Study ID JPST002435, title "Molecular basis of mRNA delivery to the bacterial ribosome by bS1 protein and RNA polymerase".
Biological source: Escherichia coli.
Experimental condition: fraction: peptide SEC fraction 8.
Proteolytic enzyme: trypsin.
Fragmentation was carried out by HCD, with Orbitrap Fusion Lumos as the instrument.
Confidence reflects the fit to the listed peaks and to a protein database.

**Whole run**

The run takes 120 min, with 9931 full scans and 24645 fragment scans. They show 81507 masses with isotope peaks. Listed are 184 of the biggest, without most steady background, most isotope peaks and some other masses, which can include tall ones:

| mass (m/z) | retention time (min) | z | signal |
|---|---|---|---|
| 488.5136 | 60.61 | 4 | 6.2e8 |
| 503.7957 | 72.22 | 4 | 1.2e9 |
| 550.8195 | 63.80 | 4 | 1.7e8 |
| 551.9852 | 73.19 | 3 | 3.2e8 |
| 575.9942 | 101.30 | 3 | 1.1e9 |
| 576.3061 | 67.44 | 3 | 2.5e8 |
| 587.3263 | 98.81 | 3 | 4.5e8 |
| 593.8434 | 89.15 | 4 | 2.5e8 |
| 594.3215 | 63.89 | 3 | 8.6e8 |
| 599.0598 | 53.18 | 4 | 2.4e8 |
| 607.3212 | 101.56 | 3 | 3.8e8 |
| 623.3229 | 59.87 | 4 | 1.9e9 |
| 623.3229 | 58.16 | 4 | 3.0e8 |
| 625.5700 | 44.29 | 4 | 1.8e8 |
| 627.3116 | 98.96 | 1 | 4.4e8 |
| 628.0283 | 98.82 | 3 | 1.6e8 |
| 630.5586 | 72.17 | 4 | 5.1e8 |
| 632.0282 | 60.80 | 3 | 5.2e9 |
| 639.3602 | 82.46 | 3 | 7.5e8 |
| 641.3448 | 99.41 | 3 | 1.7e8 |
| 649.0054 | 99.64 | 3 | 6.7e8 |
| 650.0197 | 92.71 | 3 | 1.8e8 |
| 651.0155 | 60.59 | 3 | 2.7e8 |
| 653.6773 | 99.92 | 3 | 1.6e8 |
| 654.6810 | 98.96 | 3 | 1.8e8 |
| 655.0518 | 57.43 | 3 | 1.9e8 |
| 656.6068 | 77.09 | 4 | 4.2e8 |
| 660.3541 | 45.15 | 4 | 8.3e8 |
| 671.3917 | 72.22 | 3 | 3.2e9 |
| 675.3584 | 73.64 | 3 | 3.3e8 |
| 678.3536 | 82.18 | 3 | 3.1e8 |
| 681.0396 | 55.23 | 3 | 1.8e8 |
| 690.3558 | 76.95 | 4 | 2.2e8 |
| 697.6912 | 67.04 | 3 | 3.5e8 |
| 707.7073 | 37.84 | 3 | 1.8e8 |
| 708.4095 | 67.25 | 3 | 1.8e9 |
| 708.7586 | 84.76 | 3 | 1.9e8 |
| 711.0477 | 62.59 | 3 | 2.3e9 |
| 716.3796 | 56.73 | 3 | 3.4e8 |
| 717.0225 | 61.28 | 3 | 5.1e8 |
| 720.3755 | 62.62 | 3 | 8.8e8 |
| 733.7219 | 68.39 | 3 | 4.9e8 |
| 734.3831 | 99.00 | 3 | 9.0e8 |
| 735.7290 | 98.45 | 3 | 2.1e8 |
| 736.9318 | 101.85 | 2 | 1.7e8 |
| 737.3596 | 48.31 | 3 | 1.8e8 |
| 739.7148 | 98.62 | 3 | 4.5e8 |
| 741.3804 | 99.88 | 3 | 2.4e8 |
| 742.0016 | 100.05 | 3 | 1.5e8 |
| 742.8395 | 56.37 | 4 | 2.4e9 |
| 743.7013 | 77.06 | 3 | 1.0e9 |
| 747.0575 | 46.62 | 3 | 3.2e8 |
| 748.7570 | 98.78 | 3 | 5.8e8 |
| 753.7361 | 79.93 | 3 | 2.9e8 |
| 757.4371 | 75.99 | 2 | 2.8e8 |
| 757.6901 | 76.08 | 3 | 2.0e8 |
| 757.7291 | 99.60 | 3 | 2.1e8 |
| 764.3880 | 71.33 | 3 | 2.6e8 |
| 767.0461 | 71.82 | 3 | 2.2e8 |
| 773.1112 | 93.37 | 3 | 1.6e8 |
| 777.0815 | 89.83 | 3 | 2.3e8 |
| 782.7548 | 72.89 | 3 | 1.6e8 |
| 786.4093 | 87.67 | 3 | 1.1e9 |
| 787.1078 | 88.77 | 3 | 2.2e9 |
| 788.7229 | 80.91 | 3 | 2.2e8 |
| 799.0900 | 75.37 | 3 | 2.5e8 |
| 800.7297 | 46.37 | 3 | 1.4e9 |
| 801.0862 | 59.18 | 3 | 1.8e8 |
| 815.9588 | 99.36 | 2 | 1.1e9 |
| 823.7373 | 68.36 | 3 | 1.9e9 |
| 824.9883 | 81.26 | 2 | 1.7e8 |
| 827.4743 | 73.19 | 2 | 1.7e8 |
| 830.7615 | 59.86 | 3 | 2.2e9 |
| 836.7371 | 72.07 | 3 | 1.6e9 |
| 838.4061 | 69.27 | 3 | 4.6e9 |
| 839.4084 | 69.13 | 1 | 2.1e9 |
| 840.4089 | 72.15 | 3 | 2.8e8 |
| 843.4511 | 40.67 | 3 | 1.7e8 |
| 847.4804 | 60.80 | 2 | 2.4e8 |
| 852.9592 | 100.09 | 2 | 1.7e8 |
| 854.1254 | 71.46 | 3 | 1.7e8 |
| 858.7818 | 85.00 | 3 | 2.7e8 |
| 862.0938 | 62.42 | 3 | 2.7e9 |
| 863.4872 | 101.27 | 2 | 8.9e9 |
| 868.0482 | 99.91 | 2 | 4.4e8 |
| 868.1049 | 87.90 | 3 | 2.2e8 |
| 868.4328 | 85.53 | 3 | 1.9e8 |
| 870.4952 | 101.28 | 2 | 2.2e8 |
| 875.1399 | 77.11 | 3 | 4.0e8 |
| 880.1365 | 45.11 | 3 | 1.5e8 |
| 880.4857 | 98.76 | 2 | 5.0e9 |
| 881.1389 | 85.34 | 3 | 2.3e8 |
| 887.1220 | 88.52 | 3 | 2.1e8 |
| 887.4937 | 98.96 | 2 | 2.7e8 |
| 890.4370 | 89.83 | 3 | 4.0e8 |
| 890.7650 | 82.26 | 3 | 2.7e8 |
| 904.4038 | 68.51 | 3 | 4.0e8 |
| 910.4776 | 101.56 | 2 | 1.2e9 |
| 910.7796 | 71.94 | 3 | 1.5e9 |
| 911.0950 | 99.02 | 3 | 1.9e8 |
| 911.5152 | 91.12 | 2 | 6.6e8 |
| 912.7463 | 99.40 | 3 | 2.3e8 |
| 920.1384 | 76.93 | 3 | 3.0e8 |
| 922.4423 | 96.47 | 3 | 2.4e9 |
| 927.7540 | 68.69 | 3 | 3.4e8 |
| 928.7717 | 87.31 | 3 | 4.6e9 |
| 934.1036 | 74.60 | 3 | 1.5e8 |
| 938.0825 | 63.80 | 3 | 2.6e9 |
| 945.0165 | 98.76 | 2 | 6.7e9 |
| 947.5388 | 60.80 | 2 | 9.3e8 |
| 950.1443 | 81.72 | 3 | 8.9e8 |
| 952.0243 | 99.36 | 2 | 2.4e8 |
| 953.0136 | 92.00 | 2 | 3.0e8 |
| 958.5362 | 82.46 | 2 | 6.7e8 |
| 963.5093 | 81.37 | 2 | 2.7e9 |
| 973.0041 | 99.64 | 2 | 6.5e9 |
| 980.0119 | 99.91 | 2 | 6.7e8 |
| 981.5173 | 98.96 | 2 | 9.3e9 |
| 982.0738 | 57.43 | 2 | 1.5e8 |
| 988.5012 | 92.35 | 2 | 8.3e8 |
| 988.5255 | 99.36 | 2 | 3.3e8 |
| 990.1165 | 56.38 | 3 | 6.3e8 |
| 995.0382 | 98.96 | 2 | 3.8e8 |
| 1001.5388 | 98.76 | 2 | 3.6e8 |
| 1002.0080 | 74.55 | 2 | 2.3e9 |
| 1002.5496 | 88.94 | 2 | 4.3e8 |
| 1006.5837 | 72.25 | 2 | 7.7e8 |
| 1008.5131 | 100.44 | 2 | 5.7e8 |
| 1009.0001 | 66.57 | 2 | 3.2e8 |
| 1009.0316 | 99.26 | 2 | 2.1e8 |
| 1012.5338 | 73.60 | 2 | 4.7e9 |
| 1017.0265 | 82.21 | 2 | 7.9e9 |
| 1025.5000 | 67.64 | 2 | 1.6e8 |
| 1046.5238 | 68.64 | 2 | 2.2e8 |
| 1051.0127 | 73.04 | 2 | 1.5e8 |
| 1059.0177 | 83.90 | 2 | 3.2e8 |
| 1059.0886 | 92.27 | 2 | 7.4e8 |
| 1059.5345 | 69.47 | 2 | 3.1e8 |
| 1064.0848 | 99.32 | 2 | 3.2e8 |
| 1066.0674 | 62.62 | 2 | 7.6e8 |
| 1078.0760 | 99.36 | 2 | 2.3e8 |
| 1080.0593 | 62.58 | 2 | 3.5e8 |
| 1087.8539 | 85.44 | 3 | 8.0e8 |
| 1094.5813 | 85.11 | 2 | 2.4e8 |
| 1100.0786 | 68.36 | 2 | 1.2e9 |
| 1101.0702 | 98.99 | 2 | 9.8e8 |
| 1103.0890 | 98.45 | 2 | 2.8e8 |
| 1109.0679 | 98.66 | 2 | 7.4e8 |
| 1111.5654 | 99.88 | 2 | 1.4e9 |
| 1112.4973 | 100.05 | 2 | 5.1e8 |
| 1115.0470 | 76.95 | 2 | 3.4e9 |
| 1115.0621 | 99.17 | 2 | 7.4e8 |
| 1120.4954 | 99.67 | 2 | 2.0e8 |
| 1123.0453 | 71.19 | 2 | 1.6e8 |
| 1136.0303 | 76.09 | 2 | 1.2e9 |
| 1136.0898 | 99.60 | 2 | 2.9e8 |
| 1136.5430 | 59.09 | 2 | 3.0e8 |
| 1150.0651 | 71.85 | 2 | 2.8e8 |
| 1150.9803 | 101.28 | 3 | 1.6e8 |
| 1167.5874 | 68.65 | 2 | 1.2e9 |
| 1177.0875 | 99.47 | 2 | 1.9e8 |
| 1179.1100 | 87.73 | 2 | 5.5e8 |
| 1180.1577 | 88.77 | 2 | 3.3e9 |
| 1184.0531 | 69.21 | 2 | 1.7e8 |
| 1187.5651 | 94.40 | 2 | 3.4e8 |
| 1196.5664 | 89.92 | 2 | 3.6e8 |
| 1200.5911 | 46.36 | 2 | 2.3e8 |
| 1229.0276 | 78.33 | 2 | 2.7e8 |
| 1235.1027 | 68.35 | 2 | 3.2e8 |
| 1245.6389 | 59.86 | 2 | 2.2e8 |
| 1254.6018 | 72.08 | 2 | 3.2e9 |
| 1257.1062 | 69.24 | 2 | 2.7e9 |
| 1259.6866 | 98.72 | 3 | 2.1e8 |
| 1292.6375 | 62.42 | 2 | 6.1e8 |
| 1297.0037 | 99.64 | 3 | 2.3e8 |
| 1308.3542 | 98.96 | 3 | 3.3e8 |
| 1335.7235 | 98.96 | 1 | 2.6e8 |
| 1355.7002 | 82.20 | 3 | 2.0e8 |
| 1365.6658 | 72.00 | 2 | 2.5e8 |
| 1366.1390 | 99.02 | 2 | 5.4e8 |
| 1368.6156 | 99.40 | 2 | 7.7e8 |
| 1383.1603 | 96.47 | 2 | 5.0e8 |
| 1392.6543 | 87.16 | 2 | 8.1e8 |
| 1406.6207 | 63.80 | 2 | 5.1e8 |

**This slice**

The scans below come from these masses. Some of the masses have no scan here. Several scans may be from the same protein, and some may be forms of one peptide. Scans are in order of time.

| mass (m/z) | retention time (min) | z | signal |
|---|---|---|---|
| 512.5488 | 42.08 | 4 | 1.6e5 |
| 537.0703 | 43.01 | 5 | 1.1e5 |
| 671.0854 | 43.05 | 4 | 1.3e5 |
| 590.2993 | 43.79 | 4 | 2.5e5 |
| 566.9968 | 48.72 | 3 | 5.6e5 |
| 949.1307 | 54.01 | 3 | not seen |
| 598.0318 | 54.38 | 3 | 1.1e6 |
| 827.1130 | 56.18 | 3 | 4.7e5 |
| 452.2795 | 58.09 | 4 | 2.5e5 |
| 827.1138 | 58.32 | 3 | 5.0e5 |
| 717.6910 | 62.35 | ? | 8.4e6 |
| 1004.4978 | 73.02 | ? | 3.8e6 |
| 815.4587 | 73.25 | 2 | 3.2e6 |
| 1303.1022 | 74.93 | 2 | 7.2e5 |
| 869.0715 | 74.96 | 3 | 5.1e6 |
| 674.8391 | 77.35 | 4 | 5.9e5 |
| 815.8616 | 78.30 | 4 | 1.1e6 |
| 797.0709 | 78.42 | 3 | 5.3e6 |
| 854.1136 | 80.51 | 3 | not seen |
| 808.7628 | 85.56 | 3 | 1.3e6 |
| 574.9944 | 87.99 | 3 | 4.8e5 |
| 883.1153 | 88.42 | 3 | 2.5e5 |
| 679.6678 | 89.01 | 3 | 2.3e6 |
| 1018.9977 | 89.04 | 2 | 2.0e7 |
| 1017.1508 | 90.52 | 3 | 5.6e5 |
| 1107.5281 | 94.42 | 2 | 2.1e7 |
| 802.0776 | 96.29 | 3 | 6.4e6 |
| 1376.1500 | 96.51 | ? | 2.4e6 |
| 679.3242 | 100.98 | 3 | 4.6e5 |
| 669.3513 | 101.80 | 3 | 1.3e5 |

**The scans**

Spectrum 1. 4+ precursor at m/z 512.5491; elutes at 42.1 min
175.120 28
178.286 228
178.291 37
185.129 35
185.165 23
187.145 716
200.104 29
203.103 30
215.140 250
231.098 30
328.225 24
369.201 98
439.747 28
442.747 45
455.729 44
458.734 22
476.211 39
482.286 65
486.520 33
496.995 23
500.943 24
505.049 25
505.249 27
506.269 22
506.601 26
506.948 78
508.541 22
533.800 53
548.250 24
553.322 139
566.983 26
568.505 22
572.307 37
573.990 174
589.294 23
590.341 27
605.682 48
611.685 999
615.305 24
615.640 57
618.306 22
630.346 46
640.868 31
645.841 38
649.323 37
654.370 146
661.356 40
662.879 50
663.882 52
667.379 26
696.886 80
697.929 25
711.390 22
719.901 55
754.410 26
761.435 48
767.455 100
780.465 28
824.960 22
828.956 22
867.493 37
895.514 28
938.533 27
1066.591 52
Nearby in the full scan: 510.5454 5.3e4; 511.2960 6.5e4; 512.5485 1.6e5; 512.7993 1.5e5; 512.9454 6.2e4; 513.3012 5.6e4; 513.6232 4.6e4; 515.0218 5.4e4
Ion assignments: 175.120 (y1), 369.201 (y3), 482.286 (y4), 553.322 (y5), 654.370 (y6), 767.455 (y7), 895.514 (y8), 696.886 (y13^2+), 824.960 (y15^2+), 573.990 (y16^3+), 611.685 (y17^3+), 215.140 (b2), 328.225 (b3), 640.868 (b12^2+), 439.747 (y8-NH3^2+), 187.145 (a2), 185.129 (int. LA), 200.104 (int. AQ)
Top hit: TILAQKPELSAQLTAIGHR
Estimated probability: 99%
Also possible: none found

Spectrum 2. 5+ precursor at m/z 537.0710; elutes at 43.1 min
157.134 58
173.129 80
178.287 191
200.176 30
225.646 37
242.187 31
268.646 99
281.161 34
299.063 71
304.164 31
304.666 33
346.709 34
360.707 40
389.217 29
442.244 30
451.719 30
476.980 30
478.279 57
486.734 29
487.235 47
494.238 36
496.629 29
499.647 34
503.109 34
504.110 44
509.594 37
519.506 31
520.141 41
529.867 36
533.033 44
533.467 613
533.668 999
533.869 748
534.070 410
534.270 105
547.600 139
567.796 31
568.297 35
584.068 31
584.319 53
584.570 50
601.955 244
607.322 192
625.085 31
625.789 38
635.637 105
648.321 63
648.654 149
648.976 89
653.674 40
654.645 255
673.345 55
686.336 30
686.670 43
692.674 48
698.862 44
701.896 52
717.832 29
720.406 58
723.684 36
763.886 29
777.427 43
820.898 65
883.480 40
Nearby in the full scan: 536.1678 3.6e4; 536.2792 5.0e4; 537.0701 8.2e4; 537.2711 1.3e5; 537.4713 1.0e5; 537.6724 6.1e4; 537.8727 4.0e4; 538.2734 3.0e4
Ion assignments: 268.646 (y4^2+), 673.345 (y5), 883.480 (y7), 442.244 (y7^2+), 567.796 (y9^2+), 698.862 (y11^2+), 820.898 (y13^2+), 547.600 (y13^3+), 601.955 (y14^3+), 635.637 (y15^3+), 654.645 (y16^3+), 478.279 (b5), 607.322 (b6), 304.164 (b6^2+), 720.406 (b7), 360.707 (b7^2+), 777.427 (b8), 389.217 (b8^2+), 533.467 (prec-H2O^5+), 533.668 (prec-NH3^5+), 533.869 (prec-NH3^5+ iso1), 534.070 (prec-NH3^5+ iso2), 534.270 (prec-NH3^5+ iso3), 568.297 (y9^2+ iso1)
Top hit: LGHAVELGTYDEVYHNPLHPYTR
Estimated probability: 99%
Also possible: none found

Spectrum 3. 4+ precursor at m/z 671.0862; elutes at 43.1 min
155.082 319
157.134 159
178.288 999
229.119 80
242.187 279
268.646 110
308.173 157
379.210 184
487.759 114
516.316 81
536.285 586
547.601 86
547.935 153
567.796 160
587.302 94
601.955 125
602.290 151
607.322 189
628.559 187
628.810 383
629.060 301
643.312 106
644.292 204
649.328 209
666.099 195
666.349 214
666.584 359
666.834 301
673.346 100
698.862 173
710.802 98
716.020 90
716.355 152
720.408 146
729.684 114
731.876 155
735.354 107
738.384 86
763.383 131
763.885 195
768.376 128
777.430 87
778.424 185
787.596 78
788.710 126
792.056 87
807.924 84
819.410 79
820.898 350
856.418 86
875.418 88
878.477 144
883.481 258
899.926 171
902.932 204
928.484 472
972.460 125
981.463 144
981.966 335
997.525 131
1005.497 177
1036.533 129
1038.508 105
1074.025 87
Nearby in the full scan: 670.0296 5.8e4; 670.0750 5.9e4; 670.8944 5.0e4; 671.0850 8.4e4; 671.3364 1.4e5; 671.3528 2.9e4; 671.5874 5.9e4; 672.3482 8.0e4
Same neutral mass as scan 2, at another charge and at about the same time. Shared peaks include scan 2's y4^2+, y5, y7, y9^2+, y11^2+, y13^2+, y13^3+ and y14^3+.
Ion assignments: 536.285 (y4), 268.646 (y4^2+), 673.346 (y5), 883.481 (y7), 997.525 (y8), 567.796 (y9^2+), 649.328 (y10^2+), 698.862 (y11^2+), 763.383 (y12^2+), 820.898 (y13^2+), 547.601 (y13^3+), 601.955 (y14^3+), 981.463 (y16^2+), 735.354 (y18^3+), 768.376 (y19^3+), 792.056 (y20^3+), 628.559 (y21^4+), 308.173 (b3), 379.210 (b4), 607.322 (b6), 720.408 (b7), 777.430 (b8), 878.477 (b9), 643.312 (b12^2+), 899.926 (b16^2+), 716.020 (b19^3+), 972.460 (y16-H2O^2+), 666.584 (prec-H2O^4+), 666.834 (prec-NH3^4+), 229.119 (int. VE), 547.935 (y13^3+ iso1), 602.290 (y14^3+ iso1), 628.810 (y21^4+ iso1), 629.060 (y21^4+ iso2), 716.355 (b19^3+ iso1), 763.885 (y12^2+ iso1)
Top hit: LGHAVELGTYDEVYHNPLHPYTR
Estimated probability: 99%
Also possible: none found

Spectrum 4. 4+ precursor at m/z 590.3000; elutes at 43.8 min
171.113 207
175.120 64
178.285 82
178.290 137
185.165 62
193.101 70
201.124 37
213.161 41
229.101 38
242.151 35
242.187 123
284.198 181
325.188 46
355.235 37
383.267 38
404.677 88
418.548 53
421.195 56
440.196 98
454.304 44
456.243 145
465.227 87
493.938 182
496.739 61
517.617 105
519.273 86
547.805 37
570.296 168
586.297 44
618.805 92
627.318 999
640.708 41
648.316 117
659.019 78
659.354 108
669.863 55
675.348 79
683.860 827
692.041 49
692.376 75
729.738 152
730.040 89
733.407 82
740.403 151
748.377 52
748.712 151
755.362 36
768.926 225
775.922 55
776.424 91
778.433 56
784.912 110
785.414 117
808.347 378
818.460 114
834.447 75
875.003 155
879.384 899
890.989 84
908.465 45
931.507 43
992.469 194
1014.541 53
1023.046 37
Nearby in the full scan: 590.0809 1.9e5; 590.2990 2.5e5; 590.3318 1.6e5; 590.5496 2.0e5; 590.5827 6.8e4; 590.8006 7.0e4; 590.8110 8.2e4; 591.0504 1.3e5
Ion assignments: 175.120 (y1), 519.273 (y4), 648.316 (y5), 808.347 (y6), 404.677 (y6^2+), 879.384 (y7), 440.196 (y7^2+), 992.469 (y8), 496.739 (y8^2+), 465.227 (b8^2+), 570.296 (b10^2+), 627.318 (b11^2+), 418.548 (b11^3+), 683.860 (b12^2+), 456.243 (b12^3+), 740.403 (b13^2+), 493.938 (b13^3+), 775.922 (b14^2+), 517.617 (b14^3+), 618.805 (b11-NH3^2+), 675.348 (b12-NH3^2+), 325.188 (int. PLN), 454.304 (int. LNII), 776.424 (b14^2+ iso1)
Top hit: RKEQGNESPLNIIAC[+57.0215]ENMVR
Estimated probability: 90%
Also possible: none found

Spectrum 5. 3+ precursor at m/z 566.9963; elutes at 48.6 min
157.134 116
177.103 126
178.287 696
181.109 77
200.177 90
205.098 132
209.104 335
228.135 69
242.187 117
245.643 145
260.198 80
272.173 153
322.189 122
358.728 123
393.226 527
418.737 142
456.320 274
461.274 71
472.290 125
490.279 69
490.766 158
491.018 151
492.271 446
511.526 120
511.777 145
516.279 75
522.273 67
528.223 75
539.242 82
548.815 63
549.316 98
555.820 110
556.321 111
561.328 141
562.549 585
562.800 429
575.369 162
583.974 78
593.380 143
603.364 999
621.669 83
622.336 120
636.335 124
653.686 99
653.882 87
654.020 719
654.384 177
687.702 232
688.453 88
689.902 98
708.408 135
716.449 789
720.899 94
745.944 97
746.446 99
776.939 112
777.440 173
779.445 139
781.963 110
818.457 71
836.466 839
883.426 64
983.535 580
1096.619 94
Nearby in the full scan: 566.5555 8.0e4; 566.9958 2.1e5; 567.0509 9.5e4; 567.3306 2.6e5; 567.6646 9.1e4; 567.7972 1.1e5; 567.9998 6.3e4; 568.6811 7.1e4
Ion assignments: 260.198 (y2), 456.320 (y4), 593.380 (y5), 708.408 (y6), 779.445 (y7), 836.466 (y8), 418.737 (y8^2+), 983.535 (y9), 492.271 (y9^2+), 1096.619 (y10), 548.815 (y10^2+), 653.882 (y12^2+), 745.944 (y14^2+), 209.104 (b2), 322.189 (b3), 393.226 (b4), 490.279 (b5), 245.643 (b5^2+), 603.364 (b6), 716.449 (b7), 358.728 (b7^2+), 622.336 (b12^2+), 776.939 (b15^2+), 242.187 (y2-H2O), 818.457 (y8-H2O), 181.109 (a2), 575.369 (a6), 688.453 (a7), 177.103 (int. FG-CO), 205.098 (int. FG), 746.446 (y14^2+ iso1), 777.440 (b15^2+ iso1)
Top hit: HAIAPLLFGADHPVLK
Estimated probability: 99%
Also possible: none found

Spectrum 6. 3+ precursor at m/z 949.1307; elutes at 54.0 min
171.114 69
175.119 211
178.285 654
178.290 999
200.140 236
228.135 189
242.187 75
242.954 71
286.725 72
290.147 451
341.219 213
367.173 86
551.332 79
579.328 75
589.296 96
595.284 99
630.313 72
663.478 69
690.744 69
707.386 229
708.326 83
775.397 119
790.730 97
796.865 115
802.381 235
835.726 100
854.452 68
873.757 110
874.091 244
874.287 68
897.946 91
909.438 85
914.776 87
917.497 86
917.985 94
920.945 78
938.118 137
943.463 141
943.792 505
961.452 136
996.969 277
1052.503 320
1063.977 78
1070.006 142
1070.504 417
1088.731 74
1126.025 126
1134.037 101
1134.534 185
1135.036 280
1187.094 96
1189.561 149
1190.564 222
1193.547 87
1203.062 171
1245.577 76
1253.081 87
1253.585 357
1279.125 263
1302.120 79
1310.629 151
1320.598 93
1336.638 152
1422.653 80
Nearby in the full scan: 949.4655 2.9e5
Ion assignments: 175.119 (y1), 290.147 (y2), 589.296 (y5), 775.397 (y7), 1052.503 (y9), 1189.561 (y10), 595.284 (y10^2+), 1320.598 (y11), 796.865 (y14^2+), 1070.006 (y20^2+), 1134.037 (y21^2+), 1253.081 (y23^2+), 835.726 (y23^3+), 228.135 (b2), 341.219 (b3), 579.328 (b5), 707.386 (b6), 854.452 (b7), 1193.547 (y22-H2O^2+), 1070.504 (b20-H2O^2+), 200.140 (a2), 551.332 (a5), 943.463 (prec-NH3^3+), 367.173 (int. THQ), 1134.534 (y21^2+ iso1), 1135.036 (y21^2+ iso2)
Top hit: NLITHQFAGGTIGNTMHNYSVLADDR
Estimated probability: 99%
Also possible: none found

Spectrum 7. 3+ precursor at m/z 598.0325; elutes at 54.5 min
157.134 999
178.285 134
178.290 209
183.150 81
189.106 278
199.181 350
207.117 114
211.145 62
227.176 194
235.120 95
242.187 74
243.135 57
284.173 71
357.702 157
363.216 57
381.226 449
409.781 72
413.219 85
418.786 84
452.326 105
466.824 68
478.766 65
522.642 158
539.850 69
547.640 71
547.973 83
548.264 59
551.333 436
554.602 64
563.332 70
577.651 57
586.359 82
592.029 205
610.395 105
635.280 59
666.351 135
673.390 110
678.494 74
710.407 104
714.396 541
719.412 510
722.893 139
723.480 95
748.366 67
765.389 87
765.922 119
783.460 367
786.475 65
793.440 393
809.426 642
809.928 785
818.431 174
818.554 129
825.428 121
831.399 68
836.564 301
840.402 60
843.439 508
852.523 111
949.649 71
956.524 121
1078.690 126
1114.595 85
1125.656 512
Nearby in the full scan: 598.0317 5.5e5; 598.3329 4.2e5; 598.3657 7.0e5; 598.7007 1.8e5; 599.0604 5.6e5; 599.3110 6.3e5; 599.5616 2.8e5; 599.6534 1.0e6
Ion assignments: 284.173 (y2), 381.226 (y3), 551.333 (y5), 714.396 (y6), 357.702 (y6^2+), 843.439 (y7), 956.524 (y8), 478.766 (y8^2+), 1114.595 (y10), 719.412 (y13^2+), 783.460 (y14^2+), 522.642 (y14^3+), 227.176 (b2), 452.326 (b4), 678.494 (b6), 836.564 (b8), 418.786 (b8^2+), 949.649 (b9), 1078.690 (b10), 539.850 (b10^2+), 363.216 (y3-H2O), 825.428 (y7-H2O), 413.219 (y7-H2O^2+), 710.407 (y13-H2O^2+), 818.554 (b8-H2O), 409.781 (b8-H2O^2+), 199.181 (a2), 592.029 (prec-H2O^3+), 183.150 (int. PL-CO), 211.145 (int. PL), 235.120 (int. PH), 242.187 (int. IK), 243.135 (int. LE)
Top hit: LIKPLLGTLEYGLPHK
Estimated probability: 99%
Also possible: none found

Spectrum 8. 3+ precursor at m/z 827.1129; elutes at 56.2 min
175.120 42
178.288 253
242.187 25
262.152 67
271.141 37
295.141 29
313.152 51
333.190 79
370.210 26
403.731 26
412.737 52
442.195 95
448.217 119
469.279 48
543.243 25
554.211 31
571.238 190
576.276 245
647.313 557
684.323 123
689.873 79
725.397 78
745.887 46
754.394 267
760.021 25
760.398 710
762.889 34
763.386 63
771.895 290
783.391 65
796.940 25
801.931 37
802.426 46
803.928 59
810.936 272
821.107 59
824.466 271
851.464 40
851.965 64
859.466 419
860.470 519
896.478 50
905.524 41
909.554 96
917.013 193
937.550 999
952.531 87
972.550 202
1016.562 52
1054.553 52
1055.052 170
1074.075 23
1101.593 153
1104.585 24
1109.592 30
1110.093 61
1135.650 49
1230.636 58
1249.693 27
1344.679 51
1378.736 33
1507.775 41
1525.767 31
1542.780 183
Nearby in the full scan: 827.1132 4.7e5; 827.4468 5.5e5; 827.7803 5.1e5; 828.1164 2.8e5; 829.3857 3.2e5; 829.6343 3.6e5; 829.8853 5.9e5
Ion assignments: 175.120 (y1), 262.152 (y2), 333.190 (y3), 448.217 (y4), 576.276 (y5), 647.313 (y6), 760.398 (y7), 859.466 (y8), 972.550 (y9), 1101.593 (y10), 1230.636 (y11), 1344.679 (y12), 1542.780 (y14), 771.895 (y14^2+), 725.397 (b7), 824.466 (b8), 412.737 (b8^2+), 937.550 (b9), 469.279 (b9^2+), 1135.650 (b11), 1249.693 (b12), 1378.736 (b13), 689.873 (b13^2+), 1507.775 (b14), 754.394 (b14^2+), 810.936 (b15^2+), 860.470 (b16^2+), 917.013 (b17^2+), 952.531 (b18^2+), 1016.562 (b19^2+), 1074.075 (b20^2+), 1109.592 (b21^2+), 1525.767 (y14-NH3), 762.889 (y14-H2O^2+), 763.386 (y14-NH3^2+), 403.731 (b8-H2O^2+), 745.887 (b14-NH3^2+), 801.931 (b15-H2O^2+), 802.426 (b15-NH3^2+), 851.464 (b16-H2O^2+), 851.965 (b16-NH3^2+), 909.554 (a9), 821.107 (prec-H2O^3+), 295.141 (int. PTN-H2O), 313.152 (int. PTN), 442.195 (int. PTNE), 571.238 (int. PTNEE), 684.323 (int. PTNEEL), 1110.093 (b21^2+ iso1)
Top hit: E[+14.0157]GTRPAVVIPTNEELVIAQDASR
Estimated probability: 55%
Also possible: EGTR[+14.0157]PAVVIPTNEELVIAQDASR (prob. 25%)

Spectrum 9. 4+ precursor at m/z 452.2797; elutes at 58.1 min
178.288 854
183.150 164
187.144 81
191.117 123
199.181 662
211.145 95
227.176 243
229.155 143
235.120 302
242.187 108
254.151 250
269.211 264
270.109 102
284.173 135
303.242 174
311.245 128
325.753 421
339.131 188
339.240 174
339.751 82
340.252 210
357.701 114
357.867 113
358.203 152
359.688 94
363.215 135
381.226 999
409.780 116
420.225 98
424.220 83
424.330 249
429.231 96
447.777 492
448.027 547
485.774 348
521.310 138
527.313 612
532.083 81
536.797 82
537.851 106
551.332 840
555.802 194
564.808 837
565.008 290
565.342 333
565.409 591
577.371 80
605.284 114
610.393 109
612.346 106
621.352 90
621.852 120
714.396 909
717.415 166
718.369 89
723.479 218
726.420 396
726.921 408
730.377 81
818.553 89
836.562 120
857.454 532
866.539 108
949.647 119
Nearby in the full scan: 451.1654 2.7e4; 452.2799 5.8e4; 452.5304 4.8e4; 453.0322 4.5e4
Compared with scan 7, this peptide measures about 14.01 Da heavier. Shared peaks include that scan's b2, b8, b9, y2, y3, y5, y6 and y6^2+. Shifted by that mass, divided by the ion's charge: that scan's y7 to 857.454, y8^2+ to 485.774, y13^2+ to 726.420, y14^3+ to 527.313.
Ion assignments: 284.173 (y2), 381.226 (y3), 191.117 (y3^2+), 551.332 (y5), 714.396 (y6), 357.701 (y6^2+), 857.454 (y7), 429.231 (y7^2+), 485.774 (y8^2+), 357.867 (y9^3+), 564.808 (y10^2+), 621.352 (y11^2+), 726.420 (y13^2+), 527.313 (y14^3+), 565.008 (y15^3+), 227.176 (b2), 565.409 (b5), 339.751 (b6^2+), 836.562 (b8), 949.647 (b9), 363.215 (y3-H2O), 420.225 (y7-H2O^2+), 555.802 (y10-H2O^2+), 612.346 (y11-H2O^2+), 717.415 (y13-H2O^2+), 818.553 (b8-H2O), 409.780 (b8-H2O^2+), 537.851 (b10-H2O^2+), 199.181 (a2), 447.777 (prec-H2O^4+), 448.027 (prec-NH3^4+), 183.150 (int. PL-CO), 211.145 (int. PL), 235.120 (int. PH), 242.187 (int. IK), 339.240 (int. IKP), 565.342 (y15^3+ iso1), 621.852 (y11^2+ iso1), 726.921 (y13^2+ iso1)
Top hit: LIKPLLGTLE[+14.0157]YGLPHK
Estimated probability: 90%
Also possible: none found

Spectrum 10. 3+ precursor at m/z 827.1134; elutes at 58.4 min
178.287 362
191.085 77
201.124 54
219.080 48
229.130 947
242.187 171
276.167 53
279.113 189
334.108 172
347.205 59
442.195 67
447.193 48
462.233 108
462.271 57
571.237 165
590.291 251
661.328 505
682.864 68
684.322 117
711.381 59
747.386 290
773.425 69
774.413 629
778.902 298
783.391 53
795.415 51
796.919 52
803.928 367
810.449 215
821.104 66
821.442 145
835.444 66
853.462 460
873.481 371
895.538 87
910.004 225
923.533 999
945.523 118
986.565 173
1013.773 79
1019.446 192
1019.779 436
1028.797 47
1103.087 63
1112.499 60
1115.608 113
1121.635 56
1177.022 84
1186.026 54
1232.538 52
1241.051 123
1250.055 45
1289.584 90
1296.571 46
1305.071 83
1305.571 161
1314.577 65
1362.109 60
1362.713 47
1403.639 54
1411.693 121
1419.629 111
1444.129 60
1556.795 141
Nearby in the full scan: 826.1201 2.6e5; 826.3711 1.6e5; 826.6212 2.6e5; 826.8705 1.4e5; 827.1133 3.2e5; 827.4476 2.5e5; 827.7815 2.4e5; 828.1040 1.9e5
Ion assignments: 276.167 (y2), 347.205 (y3), 462.233 (y4), 590.291 (y5), 661.328 (y6), 774.413 (y7), 873.481 (y8), 986.565 (y9), 1115.608 (y10), 1556.795 (y14), 778.902 (y14^2+), 835.444 (y15^2+), 711.381 (b7), 810.449 (b8), 923.533 (b9), 462.271 (b9^2+), 1121.635 (b11), 682.864 (b13^2+), 747.386 (b14^2+), 803.928 (b15^2+), 853.462 (b16^2+), 910.004 (b17^2+), 945.523 (b18^2+), 795.415 (b15-NH3^2+), 895.538 (a9), 821.104 (prec-H2O^3+), 821.442 (prec-NH3^3+), 442.195 (int. PTNE), 571.237 (int. PTNEE), 684.322 (int. PTNEEL)
Top hit: EGTRPAVVIPTNEELVIAQDASR[+14.0157]
Estimated probability: 80%
Also possible: EGTRPAVVIPTNEELVIAQD[+14.0157]ASR (prob. 5%)

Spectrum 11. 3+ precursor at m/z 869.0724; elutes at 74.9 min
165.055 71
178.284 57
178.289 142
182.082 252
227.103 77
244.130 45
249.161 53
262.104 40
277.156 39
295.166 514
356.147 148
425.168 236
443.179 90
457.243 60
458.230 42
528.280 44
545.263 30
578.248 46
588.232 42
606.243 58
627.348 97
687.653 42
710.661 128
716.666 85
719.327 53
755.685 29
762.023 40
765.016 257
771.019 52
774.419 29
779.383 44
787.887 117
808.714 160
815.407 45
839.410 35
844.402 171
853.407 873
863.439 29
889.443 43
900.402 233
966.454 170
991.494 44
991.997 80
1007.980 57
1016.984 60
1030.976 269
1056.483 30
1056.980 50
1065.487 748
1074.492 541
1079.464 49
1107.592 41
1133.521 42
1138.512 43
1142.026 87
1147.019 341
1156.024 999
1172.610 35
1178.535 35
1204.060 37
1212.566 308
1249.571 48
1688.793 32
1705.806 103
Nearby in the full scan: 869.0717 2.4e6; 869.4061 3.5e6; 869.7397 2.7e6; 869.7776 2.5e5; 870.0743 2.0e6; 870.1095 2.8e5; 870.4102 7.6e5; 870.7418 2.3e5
Ion assignments: 182.082 (y1), 295.166 (y2), 458.230 (y3), 545.263 (y4), 900.402 (y7), 244.130 (b2), 457.243 (b4), 528.280 (b5), 627.348 (b6), 774.419 (b7), 889.443 (b8), 787.887 (b14^2+), 1705.806 (b15), 853.407 (b15^2+), 966.454 (b17^2+), 1030.976 (b18^2+), 1074.492 (b19^2+), 1156.024 (b20^2+), 1212.566 (b21^2+), 277.156 (y2-H2O), 227.103 (b2-NH3), 1688.793 (b15-NH3), 844.402 (b15-H2O^2+), 1065.487 (b19-H2O^2+), 1147.019 (b20-H2O^2+), 1204.060 (b21-NH3^2+), 356.147 (int. PEE), 443.179 (int. PEES), 606.243 (int. PEESY), 719.327 (int. PEESYL)
Top hit: DKNVAVFDTAFHQTMPEESYLY
Estimated probability: 99%
Also possible: none found

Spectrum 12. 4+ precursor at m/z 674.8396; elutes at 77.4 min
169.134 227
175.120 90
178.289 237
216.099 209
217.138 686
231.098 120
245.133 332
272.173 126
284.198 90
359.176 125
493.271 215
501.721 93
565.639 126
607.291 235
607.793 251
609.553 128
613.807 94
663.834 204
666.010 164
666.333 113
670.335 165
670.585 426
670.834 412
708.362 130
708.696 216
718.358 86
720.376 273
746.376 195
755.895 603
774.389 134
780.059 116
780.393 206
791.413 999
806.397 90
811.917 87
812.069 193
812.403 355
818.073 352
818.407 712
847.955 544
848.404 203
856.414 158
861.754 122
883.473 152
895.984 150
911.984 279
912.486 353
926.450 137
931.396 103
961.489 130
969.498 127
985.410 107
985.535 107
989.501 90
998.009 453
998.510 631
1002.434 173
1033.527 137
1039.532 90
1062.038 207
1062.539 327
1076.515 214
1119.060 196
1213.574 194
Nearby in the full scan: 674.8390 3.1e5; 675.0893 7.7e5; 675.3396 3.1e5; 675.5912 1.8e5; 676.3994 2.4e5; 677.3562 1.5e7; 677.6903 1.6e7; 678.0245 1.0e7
Ion assignments: 175.120 (y1), 848.404 (y7), 961.489 (y8), 1076.515 (y9), 1213.574 (y10), 607.291 (y10^2+), 663.834 (y11^2+), 720.376 (y12^2+), 755.895 (y13^2+), 791.413 (y14^2+), 847.955 (y15^2+), 565.639 (y15^3+), 883.473 (y16^2+), 911.984 (y17^2+), 969.498 (y18^2+), 998.009 (y19^2+), 1033.527 (y20^2+), 1062.038 (y21^2+), 708.362 (y21^3+), 1119.060 (y22^2+), 746.376 (y22^3+), 780.059 (y23^3+), 818.073 (y24^3+), 613.807 (y24^4+), 861.754 (y25^3+), 245.133 (b2), 359.176 (b3), 931.396 (b10), 1002.434 (b11), 989.501 (y19-NH3^2+), 985.410 (b11-NH3), 217.138 (a2), 670.335 (prec-H2O^4+), 670.585 (prec-NH3^4+), 216.099 (int. NT), 607.793 (y10^2+ iso1), 670.834 (prec-NH3^4+ iso1), 708.696 (y21^3+ iso1), 780.393 (y23^3+ iso1), 818.407 (y24^3+ iso1), 912.486 (y17^2+ iso1), 998.510 (y19^2+ iso1), 1062.539 (y21^2+ iso1)
Top hit: IMNTNGAGDGALAALLHDITANSYHR
Estimated probability: 99%
Also possible: none found

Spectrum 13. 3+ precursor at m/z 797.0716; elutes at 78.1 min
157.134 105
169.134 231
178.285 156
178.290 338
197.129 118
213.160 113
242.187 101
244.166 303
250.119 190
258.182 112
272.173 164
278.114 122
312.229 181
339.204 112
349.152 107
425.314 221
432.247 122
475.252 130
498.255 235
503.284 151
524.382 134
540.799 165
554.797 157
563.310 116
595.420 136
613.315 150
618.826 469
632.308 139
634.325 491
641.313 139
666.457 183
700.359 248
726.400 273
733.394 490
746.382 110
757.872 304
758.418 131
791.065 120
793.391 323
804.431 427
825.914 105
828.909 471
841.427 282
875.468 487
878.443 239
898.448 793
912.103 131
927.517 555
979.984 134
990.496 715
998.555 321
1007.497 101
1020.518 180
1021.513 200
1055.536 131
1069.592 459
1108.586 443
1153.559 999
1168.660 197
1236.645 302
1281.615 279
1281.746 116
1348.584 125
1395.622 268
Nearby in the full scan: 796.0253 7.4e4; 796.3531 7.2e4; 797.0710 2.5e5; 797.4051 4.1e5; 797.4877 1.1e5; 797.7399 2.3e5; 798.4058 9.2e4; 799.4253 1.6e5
Ion assignments: 432.247 (y4), 503.284 (y5), 634.325 (y6), 733.394 (y7), 804.431 (y8), 875.468 (y9), 990.496 (y10), 1153.559 (y11), 1281.615 (y12), 641.313 (y12^2+), 746.382 (y14^2+), 613.315 (b5), 726.400 (b6), 841.427 (b7), 898.448 (b8), 498.255 (b9^2+), 1108.586 (b10), 554.797 (b10^2+), 1236.645 (b11), 618.826 (b11^2+), 700.359 (b12^2+), 757.872 (b13^2+), 793.391 (b14^2+), 828.909 (b15^2+), 878.443 (b16^2+), 632.308 (y12-H2O^2+), 791.065 (prec-H2O^3+), 339.204 (int. PLQ)
Top hit: RPDLMIDGPLQYDAAVMADVAK
Estimated probability: 98%
Also possible: none found

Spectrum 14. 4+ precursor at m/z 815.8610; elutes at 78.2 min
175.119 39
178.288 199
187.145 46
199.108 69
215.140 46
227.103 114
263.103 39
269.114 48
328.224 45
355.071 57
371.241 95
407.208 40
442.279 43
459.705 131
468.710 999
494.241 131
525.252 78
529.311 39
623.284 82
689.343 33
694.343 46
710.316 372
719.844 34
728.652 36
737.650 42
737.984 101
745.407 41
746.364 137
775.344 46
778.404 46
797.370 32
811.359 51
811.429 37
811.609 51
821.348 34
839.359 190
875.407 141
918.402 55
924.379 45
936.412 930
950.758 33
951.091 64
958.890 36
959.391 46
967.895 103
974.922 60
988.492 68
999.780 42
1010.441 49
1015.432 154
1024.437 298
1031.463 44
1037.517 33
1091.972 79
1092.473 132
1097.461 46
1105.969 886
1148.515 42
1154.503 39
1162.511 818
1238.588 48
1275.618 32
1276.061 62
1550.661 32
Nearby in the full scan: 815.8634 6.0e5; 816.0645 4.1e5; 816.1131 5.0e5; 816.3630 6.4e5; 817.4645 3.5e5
Ion assignments: none made
Top hit: none found
Part of the spectrum fits: FDFPDRDDENWLC[+57.0215]HSLYLPESESMTR [z=4] - 175.119 (y1), 263.103 (b2), 407.208 (y3), 494.241 (y4), 623.284 (y5), 710.316 (y6), 839.359 (y7), 936.412 (y8), 1550.661 (b12)

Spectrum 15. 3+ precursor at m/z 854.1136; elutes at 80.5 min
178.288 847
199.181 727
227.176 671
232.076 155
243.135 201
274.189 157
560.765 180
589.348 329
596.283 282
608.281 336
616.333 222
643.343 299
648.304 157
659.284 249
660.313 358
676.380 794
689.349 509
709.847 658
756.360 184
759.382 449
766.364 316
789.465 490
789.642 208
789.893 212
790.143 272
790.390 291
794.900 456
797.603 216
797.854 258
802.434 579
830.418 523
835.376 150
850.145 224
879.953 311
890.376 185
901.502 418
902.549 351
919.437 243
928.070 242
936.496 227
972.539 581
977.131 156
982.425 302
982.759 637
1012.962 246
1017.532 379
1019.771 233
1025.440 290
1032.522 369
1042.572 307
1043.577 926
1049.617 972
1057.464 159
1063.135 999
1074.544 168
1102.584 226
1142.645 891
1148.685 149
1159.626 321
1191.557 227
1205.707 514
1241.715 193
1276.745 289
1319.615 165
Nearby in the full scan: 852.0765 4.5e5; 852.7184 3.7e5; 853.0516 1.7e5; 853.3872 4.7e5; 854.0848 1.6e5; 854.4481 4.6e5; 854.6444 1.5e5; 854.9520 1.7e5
Ion assignments: 689.349 (y6), 802.434 (y7), 901.502 (y8), 972.539 (y9), 1043.577 (y10), 1142.645 (y11), 1241.715 (y12), 608.281 (b5), 560.765 (b10^2+), 1191.557 (b11), 596.283 (b11^2+), 1319.615 (b12), 660.313 (b12^2+), 709.847 (b13^2+), 759.382 (b14^2+), 794.900 (b15^2+), 830.418 (b16^2+), 879.953 (b17^2+), 936.496 (b18^2+), 676.380 (y13-H2O^2+)
Top hit: RNYSSPPNFGAQVVAAVLNDEALK
Estimated probability: 90%
Also possible: none found

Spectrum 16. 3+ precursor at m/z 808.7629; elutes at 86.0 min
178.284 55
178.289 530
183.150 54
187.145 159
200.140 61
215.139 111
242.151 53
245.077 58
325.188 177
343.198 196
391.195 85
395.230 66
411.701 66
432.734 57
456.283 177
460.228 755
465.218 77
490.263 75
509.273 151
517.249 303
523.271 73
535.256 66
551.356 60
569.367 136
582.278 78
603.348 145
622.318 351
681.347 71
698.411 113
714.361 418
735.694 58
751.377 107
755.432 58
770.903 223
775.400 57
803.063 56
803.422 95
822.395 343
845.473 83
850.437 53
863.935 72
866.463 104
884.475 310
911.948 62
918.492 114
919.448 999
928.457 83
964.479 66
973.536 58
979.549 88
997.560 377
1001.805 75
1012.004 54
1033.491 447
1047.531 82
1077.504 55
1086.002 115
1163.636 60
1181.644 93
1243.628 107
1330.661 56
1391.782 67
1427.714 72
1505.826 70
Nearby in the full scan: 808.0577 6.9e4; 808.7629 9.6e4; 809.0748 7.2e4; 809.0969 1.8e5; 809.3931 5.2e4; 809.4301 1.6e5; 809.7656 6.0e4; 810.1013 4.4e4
Ion assignments: 822.395 (y7), 411.701 (y7^2+), 919.448 (y8), 460.228 (y8^2+), 1033.491 (y9), 517.249 (y9^2+), 1243.628 (y11), 622.318 (y11^2+), 1330.661 (y12), 1427.714 (y13), 714.361 (y13^2+), 770.903 (y14^2+), 863.935 (y16^2+), 928.457 (y17^2+), 215.139 (b2), 343.198 (b3), 456.283 (b4), 569.367 (b5), 698.411 (b6), 755.432 (b7), 884.475 (b8), 997.560 (b9), 1181.644 (b11), 1391.782 (b13), 1505.826 (b14), 325.188 (b3-H2O), 551.356 (b5-H2O), 866.463 (b8-H2O), 979.549 (b9-H2O), 1163.636 (b11-H2O), 187.145 (a2), 242.151 (int. IQ), 395.230 (int. LPSP), 509.273 (int. PSPIN)
Top hit: TIQLLEGELPSPINPPSGC[+57.0215]VFR
Estimated probability: 99%
Also possible: none found

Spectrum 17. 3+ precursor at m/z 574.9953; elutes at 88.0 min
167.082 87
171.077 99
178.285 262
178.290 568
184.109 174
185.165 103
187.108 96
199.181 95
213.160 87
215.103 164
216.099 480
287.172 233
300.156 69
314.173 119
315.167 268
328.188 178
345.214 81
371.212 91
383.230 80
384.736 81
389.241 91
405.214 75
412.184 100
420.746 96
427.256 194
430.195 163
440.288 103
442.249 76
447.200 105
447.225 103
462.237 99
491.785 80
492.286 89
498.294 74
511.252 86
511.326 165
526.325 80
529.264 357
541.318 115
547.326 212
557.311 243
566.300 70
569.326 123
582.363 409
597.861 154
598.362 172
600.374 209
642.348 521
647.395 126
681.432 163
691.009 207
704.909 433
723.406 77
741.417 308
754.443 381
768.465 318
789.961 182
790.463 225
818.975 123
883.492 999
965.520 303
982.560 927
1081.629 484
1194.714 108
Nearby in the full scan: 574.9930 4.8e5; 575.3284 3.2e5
Ion assignments: 440.288 (y4), 511.326 (y5), 582.363 (y6), 681.432 (y7), 768.465 (y8), 384.736 (y8^2+), 883.492 (y9), 442.249 (y9^2+), 982.560 (y10), 491.785 (y10^2+), 1081.629 (y11), 541.318 (y11^2+), 1194.714 (y12), 597.861 (y12^2+), 647.395 (y13^2+), 704.909 (y14^2+), 754.443 (y15^2+), 789.961 (y16^2+), 216.099 (b3), 315.167 (b4), 430.195 (b5), 529.264 (b6), 642.348 (b7), 741.417 (b8), 412.184 (b5-H2O), 511.252 (b6-H2O), 723.406 (b8-H2O), 287.172 (a4), 185.165 (int. VI-CO), 187.108 (int. SV), 213.160 (int. VI), 215.103 (int. VD), 314.173 (int. VDV), 328.188 (int. DVI), 427.256 (int. VDVI), 492.286 (y10^2+ iso1), 598.362 (y12^2+ iso1), 790.463 (y16^2+ iso1)
Top hit: SGAVDVIVVDSVAALT[-18.0106]PK
Estimated probability: 40%
Also possible: none found

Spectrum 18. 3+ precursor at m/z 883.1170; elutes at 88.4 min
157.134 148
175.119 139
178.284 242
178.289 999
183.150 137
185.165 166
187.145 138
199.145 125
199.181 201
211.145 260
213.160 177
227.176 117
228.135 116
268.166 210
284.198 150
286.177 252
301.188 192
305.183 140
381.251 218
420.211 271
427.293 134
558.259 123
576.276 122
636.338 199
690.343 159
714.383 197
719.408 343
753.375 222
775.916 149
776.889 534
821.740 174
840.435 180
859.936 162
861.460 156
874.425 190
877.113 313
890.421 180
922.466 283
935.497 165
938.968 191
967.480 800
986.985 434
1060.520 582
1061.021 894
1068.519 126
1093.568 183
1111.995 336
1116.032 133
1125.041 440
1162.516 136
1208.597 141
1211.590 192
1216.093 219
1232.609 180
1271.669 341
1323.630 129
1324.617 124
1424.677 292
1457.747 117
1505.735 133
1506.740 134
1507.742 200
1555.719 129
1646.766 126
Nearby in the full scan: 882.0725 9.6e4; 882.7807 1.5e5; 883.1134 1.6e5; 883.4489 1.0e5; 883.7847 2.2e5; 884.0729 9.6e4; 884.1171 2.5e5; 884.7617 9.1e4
Ion assignments: 305.183 (y3), 420.211 (y4), 1271.669 (y11), 636.338 (y11^2+), 1457.747 (y12), 859.936 (y14^2+), 938.968 (y16^2+), 967.480 (y17^2+), 1060.520 (y18^2+), 1125.041 (y19^2+), 821.740 (y21^3+), 286.177 (b3), 714.383 (b6), 1116.032 (y19-H2O^2+), 268.166 (b3-H2O), 381.251 (b4-H2O), 840.435 (b8-H2O), 157.134 (a2), 877.113 (prec-H2O^3+), 1061.021 (y18^2+ iso1)
Top hit: LATLEWGSAFNWPEHYVIIN[+0.9840]GTK
Estimated probability: 90%
Also possible: none found

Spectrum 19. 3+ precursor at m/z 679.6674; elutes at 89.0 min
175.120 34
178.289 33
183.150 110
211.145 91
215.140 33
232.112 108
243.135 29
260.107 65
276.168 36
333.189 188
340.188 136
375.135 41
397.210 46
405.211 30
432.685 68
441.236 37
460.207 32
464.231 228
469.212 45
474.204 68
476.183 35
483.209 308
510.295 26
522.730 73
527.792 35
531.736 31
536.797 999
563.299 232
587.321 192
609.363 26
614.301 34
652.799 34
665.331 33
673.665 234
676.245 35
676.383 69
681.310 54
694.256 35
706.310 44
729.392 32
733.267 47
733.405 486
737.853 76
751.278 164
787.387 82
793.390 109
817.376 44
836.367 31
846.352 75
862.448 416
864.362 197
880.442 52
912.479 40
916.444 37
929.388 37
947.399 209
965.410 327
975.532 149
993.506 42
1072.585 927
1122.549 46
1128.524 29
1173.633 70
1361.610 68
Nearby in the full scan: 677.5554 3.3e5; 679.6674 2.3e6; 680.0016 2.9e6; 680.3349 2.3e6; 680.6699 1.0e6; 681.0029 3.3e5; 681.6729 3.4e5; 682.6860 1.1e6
Ion assignments: 175.120 (y1), 276.168 (y2), 333.189 (y3), 464.231 (y4), 563.299 (y5), 676.383 (y6), 733.405 (y7), 862.448 (y8), 975.532 (y9), 1072.585 (y10), 536.797 (y10^2+), 1173.633 (y11), 587.321 (y11^2+), 260.107 (b2), 375.135 (b3), 476.183 (b4), 694.256 (b6), 751.278 (b7), 864.362 (b8), 965.410 (b9), 1361.610 (b13), 527.792 (y10-H2O^2+), 880.442 (y17-H2O^2+), 676.245 (b6-H2O), 733.267 (b7-H2O), 846.352 (b8-H2O), 947.399 (b9-H2O), 232.112 (a2), 836.367 (a8), 673.665 (prec-H2O^3+), 183.150 (int. PL-CO), 211.145 (int. PL), 215.140 (int. LT), 243.135 (int. LE), 340.188 (int. PLE), 397.210 (int. PLEG), 441.236 (int. TPLE), 510.295 (int. PLEGL), 609.363 (int. PLEGLV)
Top hit: C[+57.0215]VDTSMGLTPLEGLVMGTR
Estimated probability: 99%
Also possible: none found

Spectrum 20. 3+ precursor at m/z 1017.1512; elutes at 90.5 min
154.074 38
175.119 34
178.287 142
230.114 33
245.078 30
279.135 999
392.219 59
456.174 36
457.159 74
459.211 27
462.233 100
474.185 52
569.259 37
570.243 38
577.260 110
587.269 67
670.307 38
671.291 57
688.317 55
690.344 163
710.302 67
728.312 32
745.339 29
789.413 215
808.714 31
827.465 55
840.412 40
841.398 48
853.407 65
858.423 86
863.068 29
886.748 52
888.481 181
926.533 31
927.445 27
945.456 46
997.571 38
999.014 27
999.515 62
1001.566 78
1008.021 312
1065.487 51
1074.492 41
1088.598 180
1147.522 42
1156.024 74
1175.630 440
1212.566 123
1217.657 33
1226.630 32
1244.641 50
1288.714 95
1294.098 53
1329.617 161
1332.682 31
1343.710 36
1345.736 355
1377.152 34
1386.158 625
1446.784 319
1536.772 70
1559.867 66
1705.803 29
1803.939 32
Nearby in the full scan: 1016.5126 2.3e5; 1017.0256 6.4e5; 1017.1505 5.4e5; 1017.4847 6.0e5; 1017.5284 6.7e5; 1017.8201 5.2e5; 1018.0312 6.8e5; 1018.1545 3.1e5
Relative to scan 11, this peptide measures about 444.24 Da heavier. Recurring here: that scan's b15, b15^2+, b19^2+, b20^2+ and b21^2+.
Ion assignments: 279.135 (y2), 392.219 (y3), 1705.803 (b15), 853.407 (b15^2+), 1074.492 (b19^2+), 1156.024 (b20^2+), 1212.566 (b21^2+), 1294.098 (b22^2+), 1329.617 (b23^2+), 1386.158 (b24^2+), 1065.487 (b19-H2O^2+), 1377.152 (b24-H2O^2+)
Top hit: DKNVAVFDTAFHQTMPEESYLYALPY
Estimated probability: 90%
Also possible: none found

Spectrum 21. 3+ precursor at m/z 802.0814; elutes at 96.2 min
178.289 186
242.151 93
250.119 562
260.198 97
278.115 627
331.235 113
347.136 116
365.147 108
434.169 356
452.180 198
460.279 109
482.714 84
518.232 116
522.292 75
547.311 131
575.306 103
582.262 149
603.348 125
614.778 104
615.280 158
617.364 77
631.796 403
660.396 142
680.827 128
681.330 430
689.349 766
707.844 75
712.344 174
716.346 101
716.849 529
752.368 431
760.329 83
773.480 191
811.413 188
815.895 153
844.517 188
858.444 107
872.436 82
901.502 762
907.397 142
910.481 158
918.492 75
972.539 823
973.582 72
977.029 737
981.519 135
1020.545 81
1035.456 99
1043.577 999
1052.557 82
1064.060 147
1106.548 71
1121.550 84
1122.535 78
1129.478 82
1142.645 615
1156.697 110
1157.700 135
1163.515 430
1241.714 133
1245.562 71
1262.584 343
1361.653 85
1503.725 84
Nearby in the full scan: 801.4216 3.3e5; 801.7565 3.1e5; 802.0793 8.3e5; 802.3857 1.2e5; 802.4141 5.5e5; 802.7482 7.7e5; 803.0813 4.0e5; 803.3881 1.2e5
Against scan 15, this peptide measures about 156.10 Da lighter. The peaks in common include scan 15's y6, y8, y9, y10, y11 and y12. Shifted by that mass: that scan's b5 to 452.180 (b4 here), b11 to 1035.456 (b10 here), b12 to 1163.515 (b11 here).
Ion assignments: 260.198 (y2), 331.235 (y3), 460.279 (y4), 575.306 (y5), 689.349 (y6), 901.502 (y8), 972.539 (y9), 1043.577 (y10), 522.292 (y10^2+), 1142.645 (y11), 1241.714 (y12), 977.029 (y19^2+), 1020.545 (y20^2+), 1064.060 (y21^2+), 278.115 (b2), 365.147 (b3), 452.180 (b4), 760.329 (b7), 907.397 (b8), 1035.456 (b10), 1163.515 (b11), 1262.584 (b12), 1361.653 (b13), 1503.725 (b15), 347.136 (b3-H2O), 434.169 (b4-H2O), 1245.562 (b12-NH3), 250.119 (a2), 242.151 (int. VAA)
Top hit: NYSSPPNFGAQVVAAVLNDEALK
Estimated probability: 99%
Also possible: none found
Probable co-eluting peptide: ANDAAGDGTTTATVLAQAIITEGLK [z=3] - 547.311 (y5), 660.396 (y6), 773.480 (y7), 844.517 (y8), 1156.697 (y11)

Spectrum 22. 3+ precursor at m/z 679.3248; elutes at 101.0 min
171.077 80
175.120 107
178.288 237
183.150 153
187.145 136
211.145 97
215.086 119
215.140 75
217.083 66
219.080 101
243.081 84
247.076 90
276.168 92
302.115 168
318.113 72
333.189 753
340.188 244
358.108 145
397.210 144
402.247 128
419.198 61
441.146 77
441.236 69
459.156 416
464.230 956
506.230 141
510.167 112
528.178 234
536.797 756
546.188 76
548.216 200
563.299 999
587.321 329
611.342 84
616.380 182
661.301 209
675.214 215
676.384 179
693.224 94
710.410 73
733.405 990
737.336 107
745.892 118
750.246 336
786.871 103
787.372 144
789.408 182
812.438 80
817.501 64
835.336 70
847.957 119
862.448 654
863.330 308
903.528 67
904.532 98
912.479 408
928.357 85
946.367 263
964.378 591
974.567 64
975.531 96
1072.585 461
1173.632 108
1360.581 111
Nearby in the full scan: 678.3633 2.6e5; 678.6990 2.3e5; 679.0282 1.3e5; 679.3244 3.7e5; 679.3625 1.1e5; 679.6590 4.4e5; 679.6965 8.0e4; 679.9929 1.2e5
Compared with scan 19, this peptide measures about 1.03 Da lighter. Shared peaks include scan 19's y6, y7, y8, y9, y10, y10^2+, y11 and y11^2+. Shifted by that mass: scan 19's b6 to 693.224, b7 to 750.246, b8 to 863.330, b9 to 964.378, b13 to 1360.581.
Ion assignments: 175.120 (y1), 276.168 (y2), 333.189 (y3), 464.230 (y4), 563.299 (y5), 676.384 (y6), 733.405 (y7), 862.448 (y8), 975.531 (y9), 1072.585 (y10), 536.797 (y10^2+), 1173.632 (y11), 587.321 (y11^2+), 745.892 (y14^2+), 789.408 (y15^2+), 243.081 (b2), 358.108 (b3), 459.156 (b4), 546.188 (b5), 693.224 (b6), 750.246 (b7), 863.330 (b8), 964.378 (b9), 1360.581 (b13), 441.146 (b4-H2O), 528.178 (b5-H2O), 675.214 (b6-H2O), 946.367 (b9-H2O), 215.086 (a2), 835.336 (a8), 183.150 (int. PL-CO), 187.145 (int. LT-CO), 211.145 (int. PL), 215.140 (int. LT), 217.083 (int. DT), 340.188 (int. PLE), 397.210 (int. PLEG), 419.198 (int. M[+15.9949]GLT), 441.236 (int. TPLE)
Top hit: C[+39.9949]VDTSM[+15.9949]GLTPLEGLVMGTR
Estimated probability: 75%
Also possible: none found

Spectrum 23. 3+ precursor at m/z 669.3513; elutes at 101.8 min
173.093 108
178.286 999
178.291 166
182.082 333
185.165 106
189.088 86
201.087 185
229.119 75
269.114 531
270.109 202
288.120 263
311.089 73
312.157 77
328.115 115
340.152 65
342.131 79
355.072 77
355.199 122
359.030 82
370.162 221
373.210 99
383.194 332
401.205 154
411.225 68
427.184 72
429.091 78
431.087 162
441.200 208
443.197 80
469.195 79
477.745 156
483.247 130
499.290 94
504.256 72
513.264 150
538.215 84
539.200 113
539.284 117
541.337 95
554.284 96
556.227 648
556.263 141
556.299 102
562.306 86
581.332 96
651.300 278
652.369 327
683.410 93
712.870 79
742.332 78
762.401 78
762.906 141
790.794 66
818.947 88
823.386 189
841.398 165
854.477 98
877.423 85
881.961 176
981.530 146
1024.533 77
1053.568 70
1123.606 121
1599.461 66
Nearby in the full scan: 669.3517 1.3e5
Ion assignments: 182.082 (y1), 269.114 (y2), 370.162 (y3), 483.247 (y4), 981.530 (y10), 201.087 (b2), 288.120 (b3), 401.205 (b4), 742.332 (b7), 841.398 (b8), 270.109 (b3-H2O), 383.194 (b4-H2O), 823.386 (b8-H2O), 173.093 (a2), 373.210 (a4), 342.131 (int. PED), 441.200 (int. PEDV), 554.284 (int. PEDVI)
Top hit: AESIPEDVIAGASALVLTSY
Estimated probability: 99%
Also possible: none found

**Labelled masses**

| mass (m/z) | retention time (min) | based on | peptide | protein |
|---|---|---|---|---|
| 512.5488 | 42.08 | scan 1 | TILAQKPELSAQLTAIGHR | ackA |
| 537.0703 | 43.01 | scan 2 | LGHAVELGTYDEVYHNPLHPYTR | oppF |
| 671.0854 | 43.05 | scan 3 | LGHAVELGTYDEVYHNPLHPYTR | oppF |
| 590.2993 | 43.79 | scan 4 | RKEQGNESPLNIIAC[+57.0215]ENMVR | mtlD |
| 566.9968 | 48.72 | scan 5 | HAIAPLLFGADHPVLK | tyrB |
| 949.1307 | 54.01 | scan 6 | NLITHQFAGGTIGNTMHNYSVLADDR | gsk |
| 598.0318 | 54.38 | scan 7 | LIKPLLGTLEYGLPHK | mtlD |
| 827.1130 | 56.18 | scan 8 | E[+14.0157]GTRPAVVIPTNEELVIAQDASR (uncertain) | ackA, if the peptide is right |
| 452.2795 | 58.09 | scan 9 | LIKPLLGTLE[+14.0157]YGLPHK | mtlD |
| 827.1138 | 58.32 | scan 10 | EGTRPAVVIPTNEELVIAQDASR[+14.0157] (site uncertain) | ackA |
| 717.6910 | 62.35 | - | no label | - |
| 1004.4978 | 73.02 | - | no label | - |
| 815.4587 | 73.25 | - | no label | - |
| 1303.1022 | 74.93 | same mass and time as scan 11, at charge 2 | DKNVAVFDTAFHQTMPEESYLY | ackA |
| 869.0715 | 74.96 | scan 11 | DKNVAVFDTAFHQTMPEESYLY | ackA |
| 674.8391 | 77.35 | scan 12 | IMNTNGAGDGALAALLHDITANSYHR | gsk |
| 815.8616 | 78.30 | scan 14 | no label | - |
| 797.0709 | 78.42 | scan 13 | RPDLMIDGPLQYDAAVMADVAK | pta |
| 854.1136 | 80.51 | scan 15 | RNYSSPPNFGAQVVAAVLNDEALK | tyrB |
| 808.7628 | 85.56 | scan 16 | TIQLLEGELPSPINPPSGC[+57.0215]VFR | oppF |
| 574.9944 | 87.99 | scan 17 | SGAVDVIVVDSVAALT[-18.0106]PK (only a guess) | recA, if the peptide is right |
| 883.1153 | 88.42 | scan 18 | LATLEWGSAFNWPEHYVIIN[+0.9840]GTK | nanY |
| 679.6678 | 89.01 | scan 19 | C[+57.0215]VDTSMGLTPLEGLVMGTR | ackA |
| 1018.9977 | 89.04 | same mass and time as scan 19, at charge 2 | C[+57.0215]VDTSMGLTPLEGLVMGTR | ackA |
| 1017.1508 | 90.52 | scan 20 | DKNVAVFDTAFHQTMPEESYLYALPY | ackA |
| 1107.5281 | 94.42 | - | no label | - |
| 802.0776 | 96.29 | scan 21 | NYSSPPNFGAQVVAAVLNDEALK | tyrB |
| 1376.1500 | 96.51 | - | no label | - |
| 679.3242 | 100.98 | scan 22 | C[+39.9949]VDTSM[+15.9949]GLTPLEGLVMGTR (uncertain) | ackA, if the peptide is right |
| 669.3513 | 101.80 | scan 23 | AESIPEDVIAGASALVLTSY | gsk |

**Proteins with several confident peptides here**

- Scans 1, 10, 11, 19 and 20: 5 peptides of Acetate kinase (ackA, P0A6A5). These scans cover residues 73-91, 143-168, 225-243 and 375-397 of its 400 residues. Scans 8 and 22 may belong here too.
- Scans 2, 3 and 16: 2 peptides of Oligopeptide transport ATP-binding protein OppF (oppF, P77737). These scans cover residues 240-262 and 280-301 of its 334 residues.
- Scans 4, 7 and 9: 2 peptides of Mannitol-1-phosphate 5-dehydrogenase (mtlD, P09424). These scans cover residues 106-125 and 307-322 of its 382 residues.
- Scans 5, 15 and 21: 3 peptides of Aromatic-amino-acid aminotransferase (tyrB, P04693). These scans cover residues 77-92 and 282-305 of its 397 residues.
- Scans 6, 12 and 23: 3 peptides of Guanosine-inosine kinase (gsk, P0AEW8). These scans cover residues 84-109, 176-195 and 350-375 of its 434 residues.